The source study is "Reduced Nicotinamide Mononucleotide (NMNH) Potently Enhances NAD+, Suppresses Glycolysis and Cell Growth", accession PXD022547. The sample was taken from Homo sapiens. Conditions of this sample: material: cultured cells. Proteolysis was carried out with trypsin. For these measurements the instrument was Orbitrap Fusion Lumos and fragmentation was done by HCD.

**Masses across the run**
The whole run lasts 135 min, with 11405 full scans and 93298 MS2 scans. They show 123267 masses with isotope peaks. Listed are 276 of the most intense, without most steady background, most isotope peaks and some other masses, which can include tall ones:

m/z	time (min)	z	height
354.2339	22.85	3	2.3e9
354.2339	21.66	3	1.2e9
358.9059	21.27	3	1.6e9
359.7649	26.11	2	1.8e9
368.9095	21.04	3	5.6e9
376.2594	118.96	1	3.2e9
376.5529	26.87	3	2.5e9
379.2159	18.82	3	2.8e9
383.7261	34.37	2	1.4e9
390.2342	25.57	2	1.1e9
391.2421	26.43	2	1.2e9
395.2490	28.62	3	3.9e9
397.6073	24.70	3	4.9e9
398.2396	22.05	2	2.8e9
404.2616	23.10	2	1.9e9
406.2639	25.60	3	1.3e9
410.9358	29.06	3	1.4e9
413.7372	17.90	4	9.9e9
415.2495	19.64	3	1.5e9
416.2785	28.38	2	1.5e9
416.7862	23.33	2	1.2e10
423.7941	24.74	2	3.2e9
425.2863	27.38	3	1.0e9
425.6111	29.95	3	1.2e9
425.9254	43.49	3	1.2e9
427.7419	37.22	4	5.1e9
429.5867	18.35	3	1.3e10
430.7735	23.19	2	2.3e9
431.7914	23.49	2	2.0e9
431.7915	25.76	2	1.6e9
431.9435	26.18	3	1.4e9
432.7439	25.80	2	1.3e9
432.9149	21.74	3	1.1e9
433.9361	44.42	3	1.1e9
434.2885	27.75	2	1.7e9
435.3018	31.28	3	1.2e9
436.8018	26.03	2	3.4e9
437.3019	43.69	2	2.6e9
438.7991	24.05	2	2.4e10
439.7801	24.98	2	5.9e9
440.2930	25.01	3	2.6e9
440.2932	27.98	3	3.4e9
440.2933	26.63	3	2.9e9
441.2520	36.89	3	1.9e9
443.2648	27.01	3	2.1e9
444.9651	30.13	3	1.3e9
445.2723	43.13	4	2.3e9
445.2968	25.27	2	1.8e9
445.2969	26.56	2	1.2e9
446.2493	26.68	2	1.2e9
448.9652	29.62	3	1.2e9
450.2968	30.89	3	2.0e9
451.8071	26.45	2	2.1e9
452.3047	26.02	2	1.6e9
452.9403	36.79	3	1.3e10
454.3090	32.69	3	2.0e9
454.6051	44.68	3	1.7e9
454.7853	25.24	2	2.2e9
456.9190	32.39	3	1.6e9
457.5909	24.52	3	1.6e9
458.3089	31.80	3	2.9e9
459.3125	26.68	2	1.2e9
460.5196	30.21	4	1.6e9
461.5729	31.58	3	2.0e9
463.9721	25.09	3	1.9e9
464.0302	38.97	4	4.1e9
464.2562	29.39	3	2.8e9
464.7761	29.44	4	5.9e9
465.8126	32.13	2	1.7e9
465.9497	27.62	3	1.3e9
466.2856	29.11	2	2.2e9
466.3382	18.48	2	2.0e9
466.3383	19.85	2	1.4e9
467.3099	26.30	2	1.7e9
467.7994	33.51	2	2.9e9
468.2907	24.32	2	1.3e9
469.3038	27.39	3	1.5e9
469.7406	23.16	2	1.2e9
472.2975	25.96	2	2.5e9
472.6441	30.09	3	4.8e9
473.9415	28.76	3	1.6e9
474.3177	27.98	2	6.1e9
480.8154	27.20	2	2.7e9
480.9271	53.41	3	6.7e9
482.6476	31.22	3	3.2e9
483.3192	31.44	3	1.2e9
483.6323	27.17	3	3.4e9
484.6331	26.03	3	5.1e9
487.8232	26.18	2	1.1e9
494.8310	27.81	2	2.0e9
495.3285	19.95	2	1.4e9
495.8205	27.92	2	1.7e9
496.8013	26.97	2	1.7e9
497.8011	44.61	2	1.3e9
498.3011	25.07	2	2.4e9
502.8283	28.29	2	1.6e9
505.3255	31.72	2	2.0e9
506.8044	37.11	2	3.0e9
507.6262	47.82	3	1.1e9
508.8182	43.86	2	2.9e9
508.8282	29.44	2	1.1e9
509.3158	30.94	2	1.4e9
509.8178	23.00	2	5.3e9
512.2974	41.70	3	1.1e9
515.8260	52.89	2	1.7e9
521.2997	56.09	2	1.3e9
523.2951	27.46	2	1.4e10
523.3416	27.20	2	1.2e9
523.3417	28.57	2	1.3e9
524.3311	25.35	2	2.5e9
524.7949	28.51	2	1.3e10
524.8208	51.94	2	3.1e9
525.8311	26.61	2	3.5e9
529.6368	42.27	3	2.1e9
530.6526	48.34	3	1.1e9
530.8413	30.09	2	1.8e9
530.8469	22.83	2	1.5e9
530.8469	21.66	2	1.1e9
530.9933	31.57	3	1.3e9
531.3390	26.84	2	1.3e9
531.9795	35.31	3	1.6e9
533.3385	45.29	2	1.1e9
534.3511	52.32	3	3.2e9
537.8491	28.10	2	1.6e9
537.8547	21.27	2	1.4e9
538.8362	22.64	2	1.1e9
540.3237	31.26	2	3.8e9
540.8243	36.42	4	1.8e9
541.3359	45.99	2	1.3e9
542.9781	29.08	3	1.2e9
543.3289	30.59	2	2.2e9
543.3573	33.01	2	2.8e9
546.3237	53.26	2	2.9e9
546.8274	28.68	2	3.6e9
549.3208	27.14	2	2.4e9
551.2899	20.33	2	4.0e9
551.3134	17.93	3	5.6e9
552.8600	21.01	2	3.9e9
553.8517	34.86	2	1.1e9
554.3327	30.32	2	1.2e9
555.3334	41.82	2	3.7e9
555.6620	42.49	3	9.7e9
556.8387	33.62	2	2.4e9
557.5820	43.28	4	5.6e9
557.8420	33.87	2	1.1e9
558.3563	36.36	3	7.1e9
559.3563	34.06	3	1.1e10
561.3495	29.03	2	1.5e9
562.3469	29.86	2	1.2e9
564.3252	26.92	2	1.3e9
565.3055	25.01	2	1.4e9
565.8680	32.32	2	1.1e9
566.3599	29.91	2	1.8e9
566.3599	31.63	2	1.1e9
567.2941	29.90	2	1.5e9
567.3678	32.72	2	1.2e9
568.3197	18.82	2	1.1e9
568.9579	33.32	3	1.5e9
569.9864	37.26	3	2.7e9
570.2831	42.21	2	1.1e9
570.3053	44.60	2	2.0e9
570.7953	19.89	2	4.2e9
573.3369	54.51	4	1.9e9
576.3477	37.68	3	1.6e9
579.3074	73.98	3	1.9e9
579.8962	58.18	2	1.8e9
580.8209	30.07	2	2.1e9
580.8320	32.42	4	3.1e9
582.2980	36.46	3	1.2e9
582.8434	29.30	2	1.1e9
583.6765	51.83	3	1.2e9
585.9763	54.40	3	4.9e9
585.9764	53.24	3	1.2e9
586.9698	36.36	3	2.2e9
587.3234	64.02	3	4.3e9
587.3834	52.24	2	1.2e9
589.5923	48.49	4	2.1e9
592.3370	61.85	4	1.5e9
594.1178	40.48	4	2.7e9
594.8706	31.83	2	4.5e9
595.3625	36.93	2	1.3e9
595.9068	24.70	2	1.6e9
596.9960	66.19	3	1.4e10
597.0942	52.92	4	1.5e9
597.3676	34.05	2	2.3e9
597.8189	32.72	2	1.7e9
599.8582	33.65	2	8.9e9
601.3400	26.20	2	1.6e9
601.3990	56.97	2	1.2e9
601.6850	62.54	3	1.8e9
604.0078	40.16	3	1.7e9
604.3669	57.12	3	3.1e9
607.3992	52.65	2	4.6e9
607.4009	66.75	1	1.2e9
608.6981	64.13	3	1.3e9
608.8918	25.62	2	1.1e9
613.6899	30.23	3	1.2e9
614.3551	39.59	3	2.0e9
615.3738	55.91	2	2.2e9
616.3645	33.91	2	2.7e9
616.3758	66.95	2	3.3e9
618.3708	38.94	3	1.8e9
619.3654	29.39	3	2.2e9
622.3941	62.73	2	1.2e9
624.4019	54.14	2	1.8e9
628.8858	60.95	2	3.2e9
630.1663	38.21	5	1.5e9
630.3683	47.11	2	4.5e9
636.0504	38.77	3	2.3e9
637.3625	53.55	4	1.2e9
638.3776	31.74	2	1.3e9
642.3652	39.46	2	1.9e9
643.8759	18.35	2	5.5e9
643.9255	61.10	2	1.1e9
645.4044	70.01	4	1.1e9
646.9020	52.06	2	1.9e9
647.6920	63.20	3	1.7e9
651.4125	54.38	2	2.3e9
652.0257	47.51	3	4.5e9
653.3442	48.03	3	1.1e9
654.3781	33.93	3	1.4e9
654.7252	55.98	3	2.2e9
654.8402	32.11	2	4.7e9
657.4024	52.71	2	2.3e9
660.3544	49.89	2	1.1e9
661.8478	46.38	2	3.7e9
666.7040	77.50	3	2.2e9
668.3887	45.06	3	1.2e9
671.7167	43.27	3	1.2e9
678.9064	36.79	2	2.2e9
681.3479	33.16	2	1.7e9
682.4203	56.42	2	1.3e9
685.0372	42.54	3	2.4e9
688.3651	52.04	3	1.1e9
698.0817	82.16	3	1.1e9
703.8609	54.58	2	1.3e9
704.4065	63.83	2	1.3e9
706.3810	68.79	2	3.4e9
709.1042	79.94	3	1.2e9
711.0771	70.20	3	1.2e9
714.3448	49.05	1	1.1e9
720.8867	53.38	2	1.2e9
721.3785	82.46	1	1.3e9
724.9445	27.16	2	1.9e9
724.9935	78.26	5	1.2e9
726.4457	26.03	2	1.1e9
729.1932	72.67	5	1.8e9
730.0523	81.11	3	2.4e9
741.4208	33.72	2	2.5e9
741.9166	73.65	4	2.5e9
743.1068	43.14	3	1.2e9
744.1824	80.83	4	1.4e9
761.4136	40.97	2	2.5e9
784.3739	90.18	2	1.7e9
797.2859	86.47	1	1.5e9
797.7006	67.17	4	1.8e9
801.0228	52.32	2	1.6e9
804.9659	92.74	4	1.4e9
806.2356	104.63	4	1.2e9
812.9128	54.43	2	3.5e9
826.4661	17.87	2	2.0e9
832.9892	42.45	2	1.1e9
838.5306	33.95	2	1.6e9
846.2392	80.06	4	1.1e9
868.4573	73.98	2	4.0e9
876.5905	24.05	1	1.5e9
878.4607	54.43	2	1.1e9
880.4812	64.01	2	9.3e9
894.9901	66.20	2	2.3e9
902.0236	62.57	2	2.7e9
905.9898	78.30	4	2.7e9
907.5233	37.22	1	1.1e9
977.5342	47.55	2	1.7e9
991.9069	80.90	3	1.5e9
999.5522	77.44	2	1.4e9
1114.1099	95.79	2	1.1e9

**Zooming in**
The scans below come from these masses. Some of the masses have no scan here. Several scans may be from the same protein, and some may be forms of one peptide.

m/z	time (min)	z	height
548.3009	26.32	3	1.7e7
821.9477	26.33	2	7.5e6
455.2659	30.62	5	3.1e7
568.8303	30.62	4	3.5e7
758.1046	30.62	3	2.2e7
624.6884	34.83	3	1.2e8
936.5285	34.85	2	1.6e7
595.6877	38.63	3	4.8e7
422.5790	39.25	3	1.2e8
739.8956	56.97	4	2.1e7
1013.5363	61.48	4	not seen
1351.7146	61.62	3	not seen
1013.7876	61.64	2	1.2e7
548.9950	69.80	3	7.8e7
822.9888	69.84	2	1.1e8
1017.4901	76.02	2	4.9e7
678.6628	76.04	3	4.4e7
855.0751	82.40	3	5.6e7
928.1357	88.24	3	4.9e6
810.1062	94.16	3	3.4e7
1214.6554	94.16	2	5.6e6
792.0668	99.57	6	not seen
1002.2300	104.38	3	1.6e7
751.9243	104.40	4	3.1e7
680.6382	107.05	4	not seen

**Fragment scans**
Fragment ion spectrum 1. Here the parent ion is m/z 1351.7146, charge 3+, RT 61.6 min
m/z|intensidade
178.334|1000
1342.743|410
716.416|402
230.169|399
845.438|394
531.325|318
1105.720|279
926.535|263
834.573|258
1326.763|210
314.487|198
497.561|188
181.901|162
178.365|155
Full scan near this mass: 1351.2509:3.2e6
Match: [+229.1629]-TVASQPISTQTLVEGENDEQSSTDQASAIK[+229.1629]TK[+229.1629] at M+2 (60%)
Interpreted peaks: {"y3+ +K[+229.1629]TK[+229.1629]": 834.573, "y6+ +SAI": 1105.720, "b5+": 716.416, "b7+ +PI": 926.535, "tag ion": 230.169}

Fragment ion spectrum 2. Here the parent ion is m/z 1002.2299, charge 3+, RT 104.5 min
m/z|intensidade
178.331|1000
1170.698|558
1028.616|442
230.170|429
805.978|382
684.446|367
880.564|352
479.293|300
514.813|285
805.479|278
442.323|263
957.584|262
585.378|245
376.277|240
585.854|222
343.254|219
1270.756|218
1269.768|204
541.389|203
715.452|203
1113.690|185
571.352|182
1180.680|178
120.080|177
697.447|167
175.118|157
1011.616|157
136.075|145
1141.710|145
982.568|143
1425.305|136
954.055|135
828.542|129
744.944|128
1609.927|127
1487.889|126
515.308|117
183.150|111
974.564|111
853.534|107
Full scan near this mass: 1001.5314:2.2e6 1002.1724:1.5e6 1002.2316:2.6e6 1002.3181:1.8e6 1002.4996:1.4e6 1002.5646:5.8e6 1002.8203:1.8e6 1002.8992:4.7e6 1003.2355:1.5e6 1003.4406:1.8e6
Match: [+229.1629]-LVVSSLEALESC[+57.0215]FAVGPIIEK[+229.1629]ER (99%)
Interpreted peaks: {"y1+ +R": 175.118, "y7+": 1113.690, "y8+ +G": 1170.698, "y8++": 585.854, "y9+ +V": 1269.768, "y11+ +FA": 1487.889, "b1+ +[+229.1629]-L": 343.254, "b2+ +V": 442.323, "b3+ +V": 541.389, "b5+ +SS": 715.452, "b6+ +L": 828.542, "b7+ +E": 957.584, "b8+ +A": 1028.616, "b9+ +L": 1141.710, "b10+ +E": 1270.756, "b5-H2O+": 697.447, "imm(F)": 120.080, "tag ion": 230.170}

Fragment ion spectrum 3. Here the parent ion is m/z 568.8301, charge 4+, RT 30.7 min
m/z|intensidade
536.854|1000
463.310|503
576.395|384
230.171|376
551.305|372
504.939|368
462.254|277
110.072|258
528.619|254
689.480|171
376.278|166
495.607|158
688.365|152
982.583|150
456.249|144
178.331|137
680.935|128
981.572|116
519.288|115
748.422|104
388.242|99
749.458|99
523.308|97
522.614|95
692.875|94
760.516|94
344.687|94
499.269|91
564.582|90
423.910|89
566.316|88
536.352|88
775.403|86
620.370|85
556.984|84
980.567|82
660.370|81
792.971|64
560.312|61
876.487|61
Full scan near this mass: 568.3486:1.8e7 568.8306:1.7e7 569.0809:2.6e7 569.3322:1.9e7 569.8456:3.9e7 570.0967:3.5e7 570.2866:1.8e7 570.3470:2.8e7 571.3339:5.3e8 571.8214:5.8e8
Match: [+229.1629]-SAYHSHK[+229.1629]DQALLSK[+229.1629] (99%)
Interpreted peaks: {"y1+ +K[+229.1629]": 376.278, "y2+ +S": 463.310, "y3+ +L": 576.395, "y4+ +L": 689.480, "y5+ +A": 760.516, "y8++ +K[+229.1629]DQ": 680.935, "b2+ +[+229.1629]-SA": 388.242, "b3+ +Y": 551.305, "b4+ +H": 688.365, "b4++": 344.687, "b5+ +S": 775.403, "b7+++ +HK[+229.1629]": 423.910, "b8++ +D": 692.875, "b8+++": 462.254, "b9+++ +Q": 504.939, "b10+++ +A": 528.619, "b11+++ +L": 566.316, "a3+": 523.308, "a4+": 660.370, "p-NH3++++": 564.582, "imm(H)": 110.072, "tag ion": 230.171}

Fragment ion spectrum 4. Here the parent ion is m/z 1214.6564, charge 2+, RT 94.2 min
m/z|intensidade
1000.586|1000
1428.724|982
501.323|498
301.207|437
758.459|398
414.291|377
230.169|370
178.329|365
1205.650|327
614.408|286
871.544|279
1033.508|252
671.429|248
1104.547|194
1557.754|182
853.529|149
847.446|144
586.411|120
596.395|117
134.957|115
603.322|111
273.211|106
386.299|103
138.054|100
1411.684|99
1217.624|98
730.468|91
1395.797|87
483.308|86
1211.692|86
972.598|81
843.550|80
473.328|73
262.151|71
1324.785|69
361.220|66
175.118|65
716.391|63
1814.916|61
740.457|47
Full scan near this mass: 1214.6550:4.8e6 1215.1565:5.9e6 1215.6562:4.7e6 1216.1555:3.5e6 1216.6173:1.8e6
Match: [+229.1629]-ALSLGSLEPNLAGEMINQVSR (99%)
Interpreted peaks: {"y1+ +R": 175.118, "y2+ +S": 262.151, "y3+ +V": 361.220, "y5+ +NQ": 603.322, "y7+ +MI": 847.446, "y9+ +GE": 1033.508, "y10+ +A": 1104.547, "y11+ +L": 1217.624, "y13+ +PN": 1428.724, "y14+ +E": 1557.754, "y17+ +GSL": 1814.916, "b1+ +[+229.1629]-A": 301.207, "b2+ +L": 414.291, "b3+ +S": 501.323, "b4+ +L": 614.408, "b5+ +G": 671.429, "b6+ +S": 758.459, "b7+ +L": 871.544, "b8+ +E": 1000.586, "b10+ +PN": 1211.692, "b12+ +LA": 1395.797, "b3-H2O+": 483.308, "b4-H2O+": 596.395, "b6-H2O+": 740.457, "b7-H2O+": 853.529, "a1+": 273.211, "a2+": 386.299, "a3+": 473.328, "a4+": 586.411, "a6+": 730.468, "a7+": 843.550, "a8+": 972.598, "p-H2O++": 1205.650, "tag ion": 230.169}

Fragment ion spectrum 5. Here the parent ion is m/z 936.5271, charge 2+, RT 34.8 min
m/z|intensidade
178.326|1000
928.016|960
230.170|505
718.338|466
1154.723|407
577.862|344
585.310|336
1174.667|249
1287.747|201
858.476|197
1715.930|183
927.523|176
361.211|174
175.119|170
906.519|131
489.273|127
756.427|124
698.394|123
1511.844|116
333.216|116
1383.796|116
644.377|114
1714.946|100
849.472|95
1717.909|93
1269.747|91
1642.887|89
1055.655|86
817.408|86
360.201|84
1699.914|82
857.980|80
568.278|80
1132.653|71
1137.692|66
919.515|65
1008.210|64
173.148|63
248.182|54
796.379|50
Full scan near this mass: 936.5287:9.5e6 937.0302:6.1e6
Match: [+229.1629]-MQNDVK[+229.1629]LPQGQR (99%)
Interpreted peaks: {"y1+ +R": 175.119, "y3+ +GQ": 360.201, "y5+ +PQ": 585.310, "y6+ +L": 698.394, "y7+ +K[+229.1629]": 1055.655, "y8+ +V": 1154.723, "y8++": 577.862, "y9+ +D": 1269.747, "y10+ +N": 1383.796, "y11+ +Q": 1511.844, "y11++": 756.427, "b1+ +[+229.1629]-M": 361.211, "b2+ +Q": 489.273, "b4+ +ND": 718.338, "b5+ +V": 817.408, "b6+ +K[+229.1629]": 1174.667, "b7+ +L": 1287.747, "b7++": 644.377, "b11++": 849.472, "y5-NH3+": 568.278, "y8-NH3+": 1137.692, "a1+": 333.216, "p-H2O++": 927.523, "p-NH3++": 928.016, "tag ion": 230.170}

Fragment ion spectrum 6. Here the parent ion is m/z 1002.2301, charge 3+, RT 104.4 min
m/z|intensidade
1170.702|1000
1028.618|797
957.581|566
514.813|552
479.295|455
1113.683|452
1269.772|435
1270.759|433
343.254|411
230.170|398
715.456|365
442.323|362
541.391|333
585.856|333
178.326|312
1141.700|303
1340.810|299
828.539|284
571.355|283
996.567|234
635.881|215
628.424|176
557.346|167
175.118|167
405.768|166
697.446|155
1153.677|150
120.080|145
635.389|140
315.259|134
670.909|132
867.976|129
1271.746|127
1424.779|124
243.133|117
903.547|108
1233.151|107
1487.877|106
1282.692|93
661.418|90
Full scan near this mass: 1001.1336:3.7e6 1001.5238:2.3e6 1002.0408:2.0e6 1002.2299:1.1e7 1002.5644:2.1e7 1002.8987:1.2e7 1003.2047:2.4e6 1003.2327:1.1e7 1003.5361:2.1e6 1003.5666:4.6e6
The same precursor as scan 2 and at about the same time. Shared peaks include scan 2's b8+, b9+, y1+, y7+, y8+, y8++, y9+ and y11+.
Match: [+229.1629]-LVVSSLEALESC[+57.0215]FAVGPIIEK[+229.1629]ER (99%)
Interpreted peaks: {"y1+ +R": 175.118, "y3+ +K[+229.1629]E": 661.418, "y5+ +IE": 903.547, "y7+ +PI": 1113.683, "y7++": 557.346, "y8+ +G": 1170.702, "y8++": 585.856, "y9+ +V": 1269.772, "y9++": 635.389, "y10+ +A": 1340.810, "y10++": 670.909, "y11+ +F": 1487.877, "y13++ +SC[+57.0215]": 867.976, "b1+ +[+229.1629]-L": 343.254, "b2+ +V": 442.323, "b3+ +V": 541.391, "b4+ +S": 628.424, "b5+ +S": 715.456, "b6+ +L": 828.539, "b7+ +E": 957.581, "b8+ +A": 1028.618, "b9+ +L": 1141.700, "y8-NH3+": 1153.677, "b5-H2O+": 697.446, "a1+": 315.259, "int(LE)": 243.133, "imm(F)": 120.080, "tag ion": 230.170}

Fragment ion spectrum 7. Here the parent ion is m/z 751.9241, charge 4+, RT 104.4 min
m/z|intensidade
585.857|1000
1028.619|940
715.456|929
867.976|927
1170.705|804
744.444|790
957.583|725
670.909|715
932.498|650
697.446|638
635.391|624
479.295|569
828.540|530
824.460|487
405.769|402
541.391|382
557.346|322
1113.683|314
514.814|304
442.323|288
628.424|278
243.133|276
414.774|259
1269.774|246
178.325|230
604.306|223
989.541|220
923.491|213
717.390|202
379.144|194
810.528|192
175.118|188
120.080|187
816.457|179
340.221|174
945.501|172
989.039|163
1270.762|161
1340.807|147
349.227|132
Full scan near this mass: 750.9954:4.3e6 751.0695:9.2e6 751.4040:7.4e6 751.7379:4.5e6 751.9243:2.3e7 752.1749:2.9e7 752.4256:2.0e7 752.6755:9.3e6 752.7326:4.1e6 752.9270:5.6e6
The same neutral mass as scan 2, at another charge and at about the same time. Recurring here: scan 2's b6+, b7+, b8+, y1+, y7+, y8+, y8++ and y9+.
Match: [+229.1629]-LVVSSLEALESC[+57.0215]FAVGPIIEK[+229.1629]ER (99%)
Interpreted peaks: {"y1+ +R": 175.118, "y7+": 1113.683, "y7++": 557.346, "y8+ +G": 1170.705, "y8++": 585.857, "y9+ +V": 1269.774, "y9++": 635.391, "y10+ +A": 1340.807, "y10++": 670.909, "y11++ +F": 744.444, "y12++ +C[+57.0215]": 824.460, "y13++ +S": 867.976, "y14++ +E": 932.498, "y15++ +L": 989.039, "b2+ +[+229.1629]-LV": 442.323, "b3+ +V": 541.391, "b4+ +S": 628.424, "b5+ +S": 715.456, "b6+ +L": 828.540, "b7+ +E": 957.583, "b8+ +A": 1028.619, "y14-H2O++": 923.491, "b5-H2O+": 697.446, "b6-H2O+": 810.528, "int(LE)": 243.133, "int(C[+57.0215]FA)": 379.144, "imm(F)": 120.080, "y15++ iso1": 989.541}

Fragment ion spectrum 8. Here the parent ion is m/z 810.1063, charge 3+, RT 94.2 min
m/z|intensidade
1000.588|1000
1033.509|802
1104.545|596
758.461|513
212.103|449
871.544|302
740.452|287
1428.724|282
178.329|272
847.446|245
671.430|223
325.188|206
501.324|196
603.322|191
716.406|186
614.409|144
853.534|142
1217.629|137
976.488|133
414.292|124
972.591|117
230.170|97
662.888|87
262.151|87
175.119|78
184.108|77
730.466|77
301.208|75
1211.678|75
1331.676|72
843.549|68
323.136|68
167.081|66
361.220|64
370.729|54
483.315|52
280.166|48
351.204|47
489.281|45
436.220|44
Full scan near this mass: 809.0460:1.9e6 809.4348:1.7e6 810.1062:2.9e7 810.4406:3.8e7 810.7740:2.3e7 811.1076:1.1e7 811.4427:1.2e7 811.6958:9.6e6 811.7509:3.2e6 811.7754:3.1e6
The same neutral mass as scan 4, at another charge and at about the same time. The peaks in common include that scan's y2+, y3+, y5+, y7+, y9+, y10+, y11+ and y13+.
Match: [+229.1629]-ALSLGSLEPNLAGEMINQVSR (99%)
Interpreted peaks: {"y1+ +R": 175.119, "y2+ +S": 262.151, "y3+ +V": 361.220, "y4+ +Q": 489.281, "y5+ +N": 603.322, "y6+ +I": 716.406, "y7+ +M": 847.446, "y8+ +E": 976.488, "y9+ +G": 1033.509, "y10+ +A": 1104.545, "y11+ +L": 1217.629, "y12+ +N": 1331.676, "y13+ +P": 1428.724, "b1+ +[+229.1629]-A": 301.208, "b2+ +L": 414.292, "b3+ +S": 501.324, "b4+ +L": 614.409, "b5+ +G": 671.430, "b6+ +S": 758.461, "b7+ +L": 871.544, "b8+ +E": 1000.588, "b10+ +PN": 1211.678, "b3-H2O+": 483.315, "b6-H2O+": 740.452, "b7-H2O+": 853.534, "a6+": 730.466, "a7+": 843.549, "a8+": 972.591, "int(PN-CO)": 184.108, "int(PN)": 212.103, "int(PNL)": 325.188, "tag ion": 230.170}

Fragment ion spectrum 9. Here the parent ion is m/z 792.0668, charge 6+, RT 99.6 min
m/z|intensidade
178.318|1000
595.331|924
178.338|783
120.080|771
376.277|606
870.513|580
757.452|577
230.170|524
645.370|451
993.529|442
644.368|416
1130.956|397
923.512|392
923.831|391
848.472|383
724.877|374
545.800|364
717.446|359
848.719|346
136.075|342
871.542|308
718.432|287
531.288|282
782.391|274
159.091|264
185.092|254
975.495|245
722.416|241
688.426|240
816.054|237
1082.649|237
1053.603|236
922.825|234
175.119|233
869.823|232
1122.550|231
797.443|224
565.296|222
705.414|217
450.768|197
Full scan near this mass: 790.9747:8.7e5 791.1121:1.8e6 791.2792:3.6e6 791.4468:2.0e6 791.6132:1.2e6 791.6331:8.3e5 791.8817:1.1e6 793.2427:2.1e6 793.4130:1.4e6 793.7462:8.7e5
Match: unassigned

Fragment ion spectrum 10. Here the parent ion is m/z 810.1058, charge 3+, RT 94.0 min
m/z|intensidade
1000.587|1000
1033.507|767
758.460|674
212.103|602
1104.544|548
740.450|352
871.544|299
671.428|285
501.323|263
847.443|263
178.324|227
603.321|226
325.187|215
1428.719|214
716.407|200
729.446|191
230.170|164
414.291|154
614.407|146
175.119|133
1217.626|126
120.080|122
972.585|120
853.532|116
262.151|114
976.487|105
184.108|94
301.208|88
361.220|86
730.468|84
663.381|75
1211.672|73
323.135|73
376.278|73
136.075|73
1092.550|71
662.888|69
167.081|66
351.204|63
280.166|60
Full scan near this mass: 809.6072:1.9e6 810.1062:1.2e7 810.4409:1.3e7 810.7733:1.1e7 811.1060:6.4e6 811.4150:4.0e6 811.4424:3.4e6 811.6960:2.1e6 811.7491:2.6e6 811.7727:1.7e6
Same precursor as scan 8 and at about the same time. Shared peaks include scan 8's y5+, y6+, y7+, y8+, y9+, y10+, y11+ and y13+.
Match: [+229.1629]-ALSLGSLEPNLAGEMINQVSR (99%)
Interpreted peaks: {"y1+ +R": 175.119, "y2+ +S": 262.151, "y3+ +V": 361.220, "y5+ +NQ": 603.321, "y6+ +I": 716.407, "y7+ +M": 847.443, "y8+ +E": 976.487, "y9+ +G": 1033.507, "y10+ +A": 1104.544, "y11+ +L": 1217.626, "y13+ +PN": 1428.719, "b1+ +[+229.1629]-A": 301.208, "b2+ +L": 414.291, "b3+ +S": 501.323, "b4+ +L": 614.407, "b5+ +G": 671.428, "b6+ +S": 758.460, "b7+ +L": 871.544, "b8+ +E": 1000.587, "b10+ +PN": 1211.672, "b6-H2O+": 740.450, "b7-H2O+": 853.532, "a6+": 730.468, "a8+": 972.585, "int(PN-CO)": 184.108, "int(PN)": 212.103, "int(PNL)": 325.187, "tag ion": 230.170}

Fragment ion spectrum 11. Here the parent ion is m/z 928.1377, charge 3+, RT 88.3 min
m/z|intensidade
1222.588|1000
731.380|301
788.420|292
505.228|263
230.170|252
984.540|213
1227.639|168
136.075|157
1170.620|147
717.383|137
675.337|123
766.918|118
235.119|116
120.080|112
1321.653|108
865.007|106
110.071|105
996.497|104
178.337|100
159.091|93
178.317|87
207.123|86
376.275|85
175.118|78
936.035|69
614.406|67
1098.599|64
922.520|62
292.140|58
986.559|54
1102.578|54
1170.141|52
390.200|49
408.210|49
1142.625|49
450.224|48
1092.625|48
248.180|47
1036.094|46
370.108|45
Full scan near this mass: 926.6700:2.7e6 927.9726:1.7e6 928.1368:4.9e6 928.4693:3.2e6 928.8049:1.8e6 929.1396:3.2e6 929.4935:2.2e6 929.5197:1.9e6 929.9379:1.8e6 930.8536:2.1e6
Match: [+229.1629]-C[+57.0215]N[+0.9840]GLLPVWGPHVPESAFATC[+57.0215]LAR (99%)
Interpreted peaks: {"y1+ +R": 175.118, "y9+": 996.497, "y11+ +PE": 1222.588, "y12+ +V": 1321.653, "b1+ +[+229.1629]-C[+57.0215]": 390.200, "b2+ +N[+0.9840]": 505.228, "b4+ +GL": 675.337, "b5+ +L": 788.420, "b7+ +PV": 984.540, "b8+ +W": 1170.620, "b9+ +G": 1227.639, "b11++ +PH": 731.380, "y20-NH3++": 1102.578, "a8+": 1142.625, "int(PH-CO)": 207.123, "int(PH)": 235.119, "int(GPH)": 292.140, "imm(H)": 110.071, "imm(F)": 120.080, "imm(W)": 159.091, "tag ion": 230.170}

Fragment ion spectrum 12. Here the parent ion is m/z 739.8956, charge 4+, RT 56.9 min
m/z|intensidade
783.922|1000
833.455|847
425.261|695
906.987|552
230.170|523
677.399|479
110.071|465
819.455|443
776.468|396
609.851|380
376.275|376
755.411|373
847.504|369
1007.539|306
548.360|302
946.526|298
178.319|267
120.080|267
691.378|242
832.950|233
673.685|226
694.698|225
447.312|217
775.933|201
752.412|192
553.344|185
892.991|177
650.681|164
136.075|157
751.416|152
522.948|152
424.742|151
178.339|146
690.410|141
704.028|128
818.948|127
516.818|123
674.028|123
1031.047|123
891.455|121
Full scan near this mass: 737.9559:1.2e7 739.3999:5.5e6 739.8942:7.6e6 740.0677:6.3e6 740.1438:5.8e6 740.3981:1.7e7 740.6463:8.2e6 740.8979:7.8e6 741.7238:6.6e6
Match: [+229.1629]-LMNSK[+229.1629]GEYQGVFHC[+57.0215]AVETAK[+229.1629] (99%)
Interpreted peaks: {"y1+ +K[+229.1629]": 376.275, "y2+ +A": 447.312, "y3+ +T": 548.360, "y4+ +E": 677.399, "y5+ +V": 776.468, "y6+ +A": 847.504, "y7+ +C[+57.0215]": 1007.539, "b5++": 516.818, "b7++ +GE": 609.851, "b8++ +Y": 691.378, "b9++ +Q": 755.411, "b10++ +G": 783.922, "b11++ +V": 833.455, "b12++ +F": 906.987, "b13+++ +H": 650.681, "b14+++ +C[+57.0215]": 704.028, "imm(H)": 110.071, "imm(F)": 120.080, "imm(Y)": 136.075, "tag ion": 230.170}

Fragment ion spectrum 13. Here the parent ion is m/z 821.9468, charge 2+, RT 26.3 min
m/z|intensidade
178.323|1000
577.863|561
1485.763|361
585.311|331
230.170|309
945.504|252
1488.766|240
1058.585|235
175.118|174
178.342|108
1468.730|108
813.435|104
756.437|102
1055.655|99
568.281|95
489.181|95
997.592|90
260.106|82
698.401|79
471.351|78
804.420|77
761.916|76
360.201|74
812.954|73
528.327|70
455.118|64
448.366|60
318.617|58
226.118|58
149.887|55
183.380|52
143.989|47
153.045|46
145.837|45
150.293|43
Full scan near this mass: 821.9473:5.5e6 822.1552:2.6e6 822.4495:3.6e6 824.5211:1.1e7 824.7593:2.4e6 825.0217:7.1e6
Compared with scan 5, the neutral mass is about 229.16 Da lighter. Recurring here: scan 5's y1+, y3+, y5+, y6+, y7+, y8++ and y11++. Shifted by that mass: that scan's b2+ to 260.106, b4+ to 489.181, b6+ to 945.504, b7+ to 1058.585.
Match: MQNDVK[+229.1629]LPQGQR (99%)
Interpreted peaks: {"y1+ +R": 175.118, "y3+ +GQ": 360.201, "y5+ +PQ": 585.311, "y6+ +L": 698.401, "y7+ +K[+229.1629]": 1055.655, "y7++": 528.327, "y8++ +V": 577.863, "y11++ +QND": 756.437, "b2+ +MQ": 260.106, "b4+ +ND": 489.181, "b6+ +VK[+229.1629]": 945.504, "b7+ +L": 1058.585, "y5-NH3+": 568.281, "p-H2O++": 812.954, "p-NH3++": 813.435, "int(PQ)": 226.118, "int(K[+229.1629]L)": 471.351, "tag ion": 230.170}

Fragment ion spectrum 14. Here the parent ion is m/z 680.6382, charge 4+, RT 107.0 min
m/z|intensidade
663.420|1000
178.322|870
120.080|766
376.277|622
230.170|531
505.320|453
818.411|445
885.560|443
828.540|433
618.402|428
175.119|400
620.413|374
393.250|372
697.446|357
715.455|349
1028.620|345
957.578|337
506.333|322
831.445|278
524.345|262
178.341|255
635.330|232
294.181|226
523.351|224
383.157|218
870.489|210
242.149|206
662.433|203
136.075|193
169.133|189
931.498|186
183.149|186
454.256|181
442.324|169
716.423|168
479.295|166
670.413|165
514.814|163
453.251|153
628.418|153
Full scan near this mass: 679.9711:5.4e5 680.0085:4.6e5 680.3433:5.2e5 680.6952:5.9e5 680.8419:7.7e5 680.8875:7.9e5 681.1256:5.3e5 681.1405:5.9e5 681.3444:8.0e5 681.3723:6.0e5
Against scan 7, the neutral mass is about 285.14 Da lighter. Shared peaks include that scan's b2+, b4+, b5+, b6+, b7+ and b8+. Moved by the same mass: that scan's y8+ to 885.560 (y6+ here).
Match: [+229.1629]-LVVSSLEALESC[+57.0215]FAVGPIIEK[+229.1629] (99%)
Interpreted peaks: {"y1+ +K[+229.1629]": 376.277, "y2+ +E": 505.320, "y3+ +I": 618.402, "y6+ +GPI": 885.560, "b2+ +[+229.1629]-LV": 442.324, "b4+ +VS": 628.418, "b5+ +S": 715.455, "b6+ +L": 828.540, "b7+ +E": 957.578, "b8+ +A": 1028.620, "b5-H2O+": 697.446, "imm(F)": 120.080, "tag ion": 230.170}

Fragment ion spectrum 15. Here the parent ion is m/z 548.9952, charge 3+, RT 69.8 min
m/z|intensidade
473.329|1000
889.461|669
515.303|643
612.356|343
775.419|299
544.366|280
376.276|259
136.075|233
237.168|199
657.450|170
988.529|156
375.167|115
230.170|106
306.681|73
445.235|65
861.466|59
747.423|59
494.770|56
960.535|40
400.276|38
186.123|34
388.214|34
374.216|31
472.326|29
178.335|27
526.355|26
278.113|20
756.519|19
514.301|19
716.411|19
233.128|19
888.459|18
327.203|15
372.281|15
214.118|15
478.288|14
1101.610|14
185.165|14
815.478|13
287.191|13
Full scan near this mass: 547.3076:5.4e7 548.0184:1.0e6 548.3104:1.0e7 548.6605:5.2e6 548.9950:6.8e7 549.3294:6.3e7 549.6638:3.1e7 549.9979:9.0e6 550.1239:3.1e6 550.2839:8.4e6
Match: [+229.1629]-GLDPYNVLAPK[+229.1629] (99%)
Interpreted peaks: {"y1+ +K[+229.1629]": 376.276, "y2+ +P": 473.329, "y2++": 237.168, "y3+ +A": 544.366, "y4+ +L": 657.450, "y5+ +V": 756.519, "b1+ +[+229.1629]-G": 287.191, "b2+ +L": 400.276, "b3+ +D": 515.303, "b4+ +P": 612.356, "b5+ +Y": 775.419, "b6+ +N": 889.461, "b7+ +V": 988.529, "b8+ +L": 1101.610, "y3-H2O+": 526.355, "a2+": 372.281, "a5+": 747.423, "a6+": 861.466, "a7+": 960.535, "int(NV-CO)": 186.123, "int(NV)": 214.118, "int(YN)": 278.113, "int(NVL)": 327.203, "int(PYN)": 375.167, "imm(Y)": 136.075, "tag ion": 230.170}

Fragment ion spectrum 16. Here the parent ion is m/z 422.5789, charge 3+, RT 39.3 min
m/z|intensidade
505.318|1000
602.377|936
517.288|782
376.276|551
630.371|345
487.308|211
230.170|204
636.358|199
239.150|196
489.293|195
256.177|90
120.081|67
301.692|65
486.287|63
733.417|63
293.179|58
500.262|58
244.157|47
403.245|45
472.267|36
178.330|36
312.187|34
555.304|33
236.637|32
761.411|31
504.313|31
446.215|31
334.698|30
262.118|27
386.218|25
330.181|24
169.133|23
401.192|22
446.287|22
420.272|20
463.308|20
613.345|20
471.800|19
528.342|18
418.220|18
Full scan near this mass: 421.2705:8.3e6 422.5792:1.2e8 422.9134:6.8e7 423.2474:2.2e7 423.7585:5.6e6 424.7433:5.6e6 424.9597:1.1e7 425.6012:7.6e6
Match: unknown

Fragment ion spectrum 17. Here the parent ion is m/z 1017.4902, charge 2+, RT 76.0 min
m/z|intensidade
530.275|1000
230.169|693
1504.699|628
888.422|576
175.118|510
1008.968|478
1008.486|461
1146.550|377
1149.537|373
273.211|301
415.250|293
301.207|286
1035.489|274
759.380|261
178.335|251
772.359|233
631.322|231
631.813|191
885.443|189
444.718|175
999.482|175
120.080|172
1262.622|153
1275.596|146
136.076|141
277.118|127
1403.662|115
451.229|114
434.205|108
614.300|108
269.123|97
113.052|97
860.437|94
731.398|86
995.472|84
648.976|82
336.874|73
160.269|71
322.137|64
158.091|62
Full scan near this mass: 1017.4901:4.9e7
Match: [+229.1629]-ANDTQEFNLSAYFER (99%)
Interpreted peaks: {"y1+ +R": 175.118, "y3+ +FE": 451.229, "y6+ +SAY": 772.359, "y7+ +L": 885.443, "y8+ +N": 999.482, "y9+ +F": 1146.550, "y10+ +E": 1275.596, "y11+ +Q": 1403.662, "y12+ +T": 1504.699, "b1+ +[+229.1629]-A": 301.207, "b2+ +N": 415.250, "b3+ +D": 530.275, "b4+ +T": 631.322, "b5+ +Q": 759.380, "b6+ +E": 888.422, "b7+ +F": 1035.489, "b8+ +N": 1149.537, "b9+ +L": 1262.622, "y1-NH3+": 158.091, "y3-NH3+": 434.205, "a1+": 273.211, "p-H2O++": 1008.486, "p-NH3++": 1008.968, "int(EF)": 277.118, "int(SAY)": 322.137, "imm(F)": 120.080, "imm(Y)": 136.076, "tag ion": 230.169}

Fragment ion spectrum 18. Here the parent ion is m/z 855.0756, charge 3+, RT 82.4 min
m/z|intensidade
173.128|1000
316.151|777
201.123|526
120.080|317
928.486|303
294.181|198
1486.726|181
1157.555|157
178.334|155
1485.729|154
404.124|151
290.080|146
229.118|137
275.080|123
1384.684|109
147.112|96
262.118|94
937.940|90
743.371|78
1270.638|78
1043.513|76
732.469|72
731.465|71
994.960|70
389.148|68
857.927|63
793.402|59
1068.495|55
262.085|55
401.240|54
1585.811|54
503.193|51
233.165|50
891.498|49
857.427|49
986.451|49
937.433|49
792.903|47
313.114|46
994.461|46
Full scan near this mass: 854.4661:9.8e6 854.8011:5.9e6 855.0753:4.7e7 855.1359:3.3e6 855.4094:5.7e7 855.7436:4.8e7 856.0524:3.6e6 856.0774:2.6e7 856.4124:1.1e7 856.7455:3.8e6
Match: no reliable match

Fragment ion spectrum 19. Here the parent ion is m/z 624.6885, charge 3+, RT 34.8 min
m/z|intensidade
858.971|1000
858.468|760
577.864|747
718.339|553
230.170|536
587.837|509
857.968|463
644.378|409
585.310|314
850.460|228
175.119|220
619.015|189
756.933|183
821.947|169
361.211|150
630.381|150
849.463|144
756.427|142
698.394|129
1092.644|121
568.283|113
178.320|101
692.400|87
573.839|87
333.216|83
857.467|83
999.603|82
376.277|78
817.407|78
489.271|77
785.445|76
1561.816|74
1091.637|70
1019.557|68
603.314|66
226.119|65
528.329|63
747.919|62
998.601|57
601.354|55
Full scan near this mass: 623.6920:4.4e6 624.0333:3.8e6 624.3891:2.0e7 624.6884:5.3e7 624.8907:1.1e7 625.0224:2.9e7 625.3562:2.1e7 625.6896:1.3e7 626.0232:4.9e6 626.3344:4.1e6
Same neutral mass as scan 5, in a different charge state and at about the same time. Shared peaks include that scan's b4+, b5+, b7++, y1+, y5+, y6+, y8++ and y11++.
Match: [+229.1629]-MQNDVK[+229.1629]LPQGQR (99%)
Interpreted peaks: {"y1+ +R": 175.119, "y5+": 585.310, "y6+ +L": 698.394, "y7++ +K[+229.1629]": 528.329, "y8++ +V": 577.864, "y10++ +ND": 692.400, "y11++ +Q": 756.427, "b1+ +[+229.1629]-M": 361.211, "b2+ +Q": 489.271, "b3+ +N": 603.314, "b4+ +D": 718.339, "b5+ +V": 817.407, "b6++ +K[+229.1629]": 587.837, "b7++ +L": 644.378, "b9++ +PQ": 756.933, "b10++ +G": 785.445, "y5-NH3+": 568.283, "a1+": 333.216, "p-NH3+++": 619.015, "int(PQ)": 226.119, "tag ion": 230.170}

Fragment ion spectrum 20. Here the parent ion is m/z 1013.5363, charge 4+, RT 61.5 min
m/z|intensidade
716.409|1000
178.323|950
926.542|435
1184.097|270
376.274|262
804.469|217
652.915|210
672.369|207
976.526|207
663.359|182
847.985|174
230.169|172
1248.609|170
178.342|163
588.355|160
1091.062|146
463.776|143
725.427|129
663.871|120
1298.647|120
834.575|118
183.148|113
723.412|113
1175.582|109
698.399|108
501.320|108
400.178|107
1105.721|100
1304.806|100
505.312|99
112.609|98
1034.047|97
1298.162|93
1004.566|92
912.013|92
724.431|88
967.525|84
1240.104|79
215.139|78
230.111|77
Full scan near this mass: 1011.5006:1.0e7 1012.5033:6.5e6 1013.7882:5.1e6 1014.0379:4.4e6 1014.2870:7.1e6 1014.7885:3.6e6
Match: [+229.1629]-TVASQPISTQTLVEGENDEQSSTDQASAIK[+229.1629]TK[+229.1629] (99%)
Interpreted peaks: {"y1+ +K[+229.1629]": 376.274, "y3+ +K[+229.1629]T": 834.575, "y6+ +SAI": 1105.721, "y8+ +QA": 1304.806, "y8++": 652.915, "y11++ +STD": 804.469, "y12++ +S": 847.985, "y13++ +Q": 912.013, "y14++ +E": 976.526, "y15++ +D": 1034.047, "y16++ +N": 1091.062, "y18++ +GE": 1184.097, "y19++ +E": 1248.609, "y20++ +V": 1298.162, "b3+ +[+229.1629]-TVA": 501.320, "b4+ +S": 588.355, "b5+ +Q": 716.409, "b7+ +PI": 926.542, "y14-H2O++": 967.525, "y18-NH3++": 1175.582, "y19-NH3++": 1240.104, "b5-H2O+": 698.399, "int(TL)": 215.139, "int(TQ)": 230.111, "tag ion": 230.169}

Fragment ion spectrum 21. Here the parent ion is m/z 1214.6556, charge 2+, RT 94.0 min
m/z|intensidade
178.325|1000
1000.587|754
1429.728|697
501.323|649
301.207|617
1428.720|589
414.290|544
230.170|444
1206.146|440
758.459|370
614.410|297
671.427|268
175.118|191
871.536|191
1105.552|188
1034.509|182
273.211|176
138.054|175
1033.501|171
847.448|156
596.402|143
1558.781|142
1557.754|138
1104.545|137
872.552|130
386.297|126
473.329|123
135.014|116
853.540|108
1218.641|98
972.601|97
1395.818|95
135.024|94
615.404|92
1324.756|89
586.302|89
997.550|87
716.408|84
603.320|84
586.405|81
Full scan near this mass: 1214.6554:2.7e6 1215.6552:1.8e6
The same neutral mass as scan 8, in a different charge state and at about the same time. Recurring here: that scan's b8+, y1+, y5+, y6+, y7+, y9+, y10+ and y13+.
Match: [+229.1629]-ALSLGSLEPNLAGEMINQVSR (99%)
Interpreted peaks: {"y1+ +R": 175.118, "y5+": 603.320, "y6+ +I": 716.408, "y7+ +M": 847.448, "y9+ +GE": 1033.501, "y10+ +A": 1104.545, "y13+ +PNL": 1428.720, "y14+ +E": 1557.754, "b1+ +[+229.1629]-A": 301.207, "b2+ +L": 414.290, "b3+ +S": 501.323, "b4+ +L": 614.410, "b5+ +G": 671.427, "b6+ +S": 758.459, "b7+ +L": 871.536, "b8+ +E": 1000.587, "b11+ +PNL": 1324.756, "b12+ +A": 1395.818, "y5-NH3+": 586.302, "b4-H2O+": 596.402, "b7-H2O+": 853.540, "a1+": 273.211, "a2+": 386.297, "a3+": 473.329, "p-NH3++": 1206.146, "tag ion": 230.170, "y9+ iso1": 1034.509, "y10+ iso1": 1105.552, "y13+ iso1": 1429.728}

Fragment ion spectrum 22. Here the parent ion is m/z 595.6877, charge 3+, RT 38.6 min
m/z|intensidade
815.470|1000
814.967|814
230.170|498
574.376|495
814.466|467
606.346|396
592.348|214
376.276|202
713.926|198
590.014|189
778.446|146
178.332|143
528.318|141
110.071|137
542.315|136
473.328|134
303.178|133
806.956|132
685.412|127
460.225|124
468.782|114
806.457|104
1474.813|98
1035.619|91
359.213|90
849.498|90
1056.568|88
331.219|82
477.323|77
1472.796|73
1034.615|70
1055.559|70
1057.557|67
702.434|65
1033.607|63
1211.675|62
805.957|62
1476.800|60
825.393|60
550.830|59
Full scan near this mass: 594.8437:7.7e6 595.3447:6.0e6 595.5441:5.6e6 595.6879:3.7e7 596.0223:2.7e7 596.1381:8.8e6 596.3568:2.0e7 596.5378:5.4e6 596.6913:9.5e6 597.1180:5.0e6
Match: [+229.1629]-EGYK[+229.1629]FQPTK[+229.1629] (99%)
Interpreted peaks: {"y1+ +K[+229.1629]": 376.276, "y2+ +T": 477.323, "y3+ +P": 574.376, "y4+ +Q": 702.434, "y5+ +F": 849.498, "y7++ +YK[+229.1629]": 685.412, "y8++ +G": 713.926, "b1+ +[+229.1629]-E": 359.213, "b4++ +GYK[+229.1629]": 468.782, "b5++ +F": 542.315, "b6+ +Q": 1211.675, "b6++": 606.346, "a1+": 331.219, "p-NH3+++": 590.014, "tag ion": 230.170}

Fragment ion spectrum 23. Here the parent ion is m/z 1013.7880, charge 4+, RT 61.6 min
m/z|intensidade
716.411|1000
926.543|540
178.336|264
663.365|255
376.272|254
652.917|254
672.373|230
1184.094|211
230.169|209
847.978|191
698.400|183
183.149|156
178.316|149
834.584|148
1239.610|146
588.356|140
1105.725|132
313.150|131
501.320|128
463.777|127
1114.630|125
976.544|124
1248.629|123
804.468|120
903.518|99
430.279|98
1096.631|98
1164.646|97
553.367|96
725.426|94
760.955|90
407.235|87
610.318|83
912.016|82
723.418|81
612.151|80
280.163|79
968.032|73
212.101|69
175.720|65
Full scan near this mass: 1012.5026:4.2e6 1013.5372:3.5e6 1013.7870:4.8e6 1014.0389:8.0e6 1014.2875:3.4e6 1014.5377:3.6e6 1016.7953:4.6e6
Match: [+229.1629]-TVASQPISTQTLVEGENDEQSSTDQASAIK[+229.1629]TK[+229.1629] at M+1 (99%)
Interpreted peaks: {"y1+ +K[+229.1629]": 376.272, "y3+ +K[+229.1629]T": 834.584, "y6+ +SAI": 1105.725, "y6++": 553.367, "y8++ +QA": 652.917, "y10++ +TD": 760.955, "y11++ +S": 804.468, "y12++ +S": 847.978, "y13++ +Q": 912.016, "y14++ +E": 976.544, "y18++": 1184.094, "y19++ +E": 1248.629, "b2+ +[+229.1629]-TV": 430.279, "b3+ +A": 501.320, "b4+ +S": 588.356, "b5+ +Q": 716.411, "b7+ +PI": 926.543, "b9+ +ST": 1114.630, "y13-NH3++": 903.518, "y14-NH3++": 968.032, "y19-H2O++": 1239.610, "b5-H2O+": 698.400, "b9-H2O+": 1096.631, "int(SQP)": 313.150, "tag ion": 230.169}

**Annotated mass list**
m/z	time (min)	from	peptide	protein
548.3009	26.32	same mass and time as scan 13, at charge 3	MQNDVK[+229.1629]LPQGQR	SLC25A10
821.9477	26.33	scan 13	MQNDVK[+229.1629]LPQGQR	SLC25A10
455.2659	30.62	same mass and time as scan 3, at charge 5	[+229.1629]-SAYHSHK[+229.1629]DQALLSK[+229.1629]	UBR4
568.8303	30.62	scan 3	[+229.1629]-SAYHSHK[+229.1629]DQALLSK[+229.1629]	UBR4
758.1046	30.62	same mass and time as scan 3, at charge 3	[+229.1629]-SAYHSHK[+229.1629]DQALLSK[+229.1629]	UBR4
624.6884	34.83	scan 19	[+229.1629]-MQNDVK[+229.1629]LPQGQR	SLC25A10
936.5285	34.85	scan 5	[+229.1629]-MQNDVK[+229.1629]LPQGQR	SLC25A10
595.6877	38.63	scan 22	[+229.1629]-EGYK[+229.1629]FQPTK[+229.1629]	UBR4
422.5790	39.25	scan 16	unassigned	-
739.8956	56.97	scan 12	[+229.1629]-LMNSK[+229.1629]GEYQGVFHC[+57.0215]AVETAK[+229.1629]	SLC25A10
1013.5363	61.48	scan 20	[+229.1629]-TVASQPISTQTLVEGENDEQSSTDQASAIK[+229.1629]TK[+229.1629]	UBR4
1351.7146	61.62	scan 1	[+229.1629]-TVASQPISTQTLVEGENDEQSSTDQASAIK[+229.1629]TK[+229.1629] at M+2 (uncertain)	UBR4, if the peptide is right
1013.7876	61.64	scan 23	[+229.1629]-TVASQPISTQTLVEGENDEQSSTDQASAIK[+229.1629]TK[+229.1629] at M+1	UBR4
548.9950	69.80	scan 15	[+229.1629]-GLDPYNVLAPK[+229.1629]	COX5B
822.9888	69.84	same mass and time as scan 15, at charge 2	[+229.1629]-GLDPYNVLAPK[+229.1629]	COX5B
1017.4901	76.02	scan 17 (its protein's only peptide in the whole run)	[+229.1629]-ANDTQEFNLSAYFER	DUSP3 (rests on one peptide)
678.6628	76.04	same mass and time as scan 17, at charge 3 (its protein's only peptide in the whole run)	[+229.1629]-ANDTQEFNLSAYFER	DUSP3 (rests on one peptide)
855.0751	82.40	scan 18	unassigned	-
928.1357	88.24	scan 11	[+229.1629]-C[+57.0215]N[+0.9840]GLLPVWGPHVPESAFATC[+57.0215]LAR	UBR4
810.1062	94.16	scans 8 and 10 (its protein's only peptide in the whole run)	[+229.1629]-ALSLGSLEPNLAGEMINQVSR	ADGRG2 (rests on one peptide)
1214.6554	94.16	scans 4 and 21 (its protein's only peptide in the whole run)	[+229.1629]-ALSLGSLEPNLAGEMINQVSR	ADGRG2 (rests on one peptide)
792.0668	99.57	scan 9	unassigned	-
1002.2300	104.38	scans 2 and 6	[+229.1629]-LVVSSLEALESC[+57.0215]FAVGPIIEK[+229.1629]ER	UBR4
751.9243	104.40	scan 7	[+229.1629]-LVVSSLEALESC[+57.0215]FAVGPIIEK[+229.1629]ER	UBR4
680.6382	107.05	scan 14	[+229.1629]-LVVSSLEALESC[+57.0215]FAVGPIIEK[+229.1629]	UBR4

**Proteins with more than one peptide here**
- Scans 2, 3, 6, 7, 11, 14, 20, 22 and 23: 6 peptides of E3 ubiquitin-protein ligase UBR4 (UBR4, Q5T4S7). These scans cover residues 205-236, 2478-2500, 2537-2550, 4843-4851 and 4916-4938 of its 5183 residues. Scan 1 may belong here too.
- Scans 5, 12, 13 and 19: 2 peptides of Mitochondrial dicarboxylate carrier (SLC25A10, Q9UBX3). These scans cover residues 127-138 and 227-246 of its 287 residues.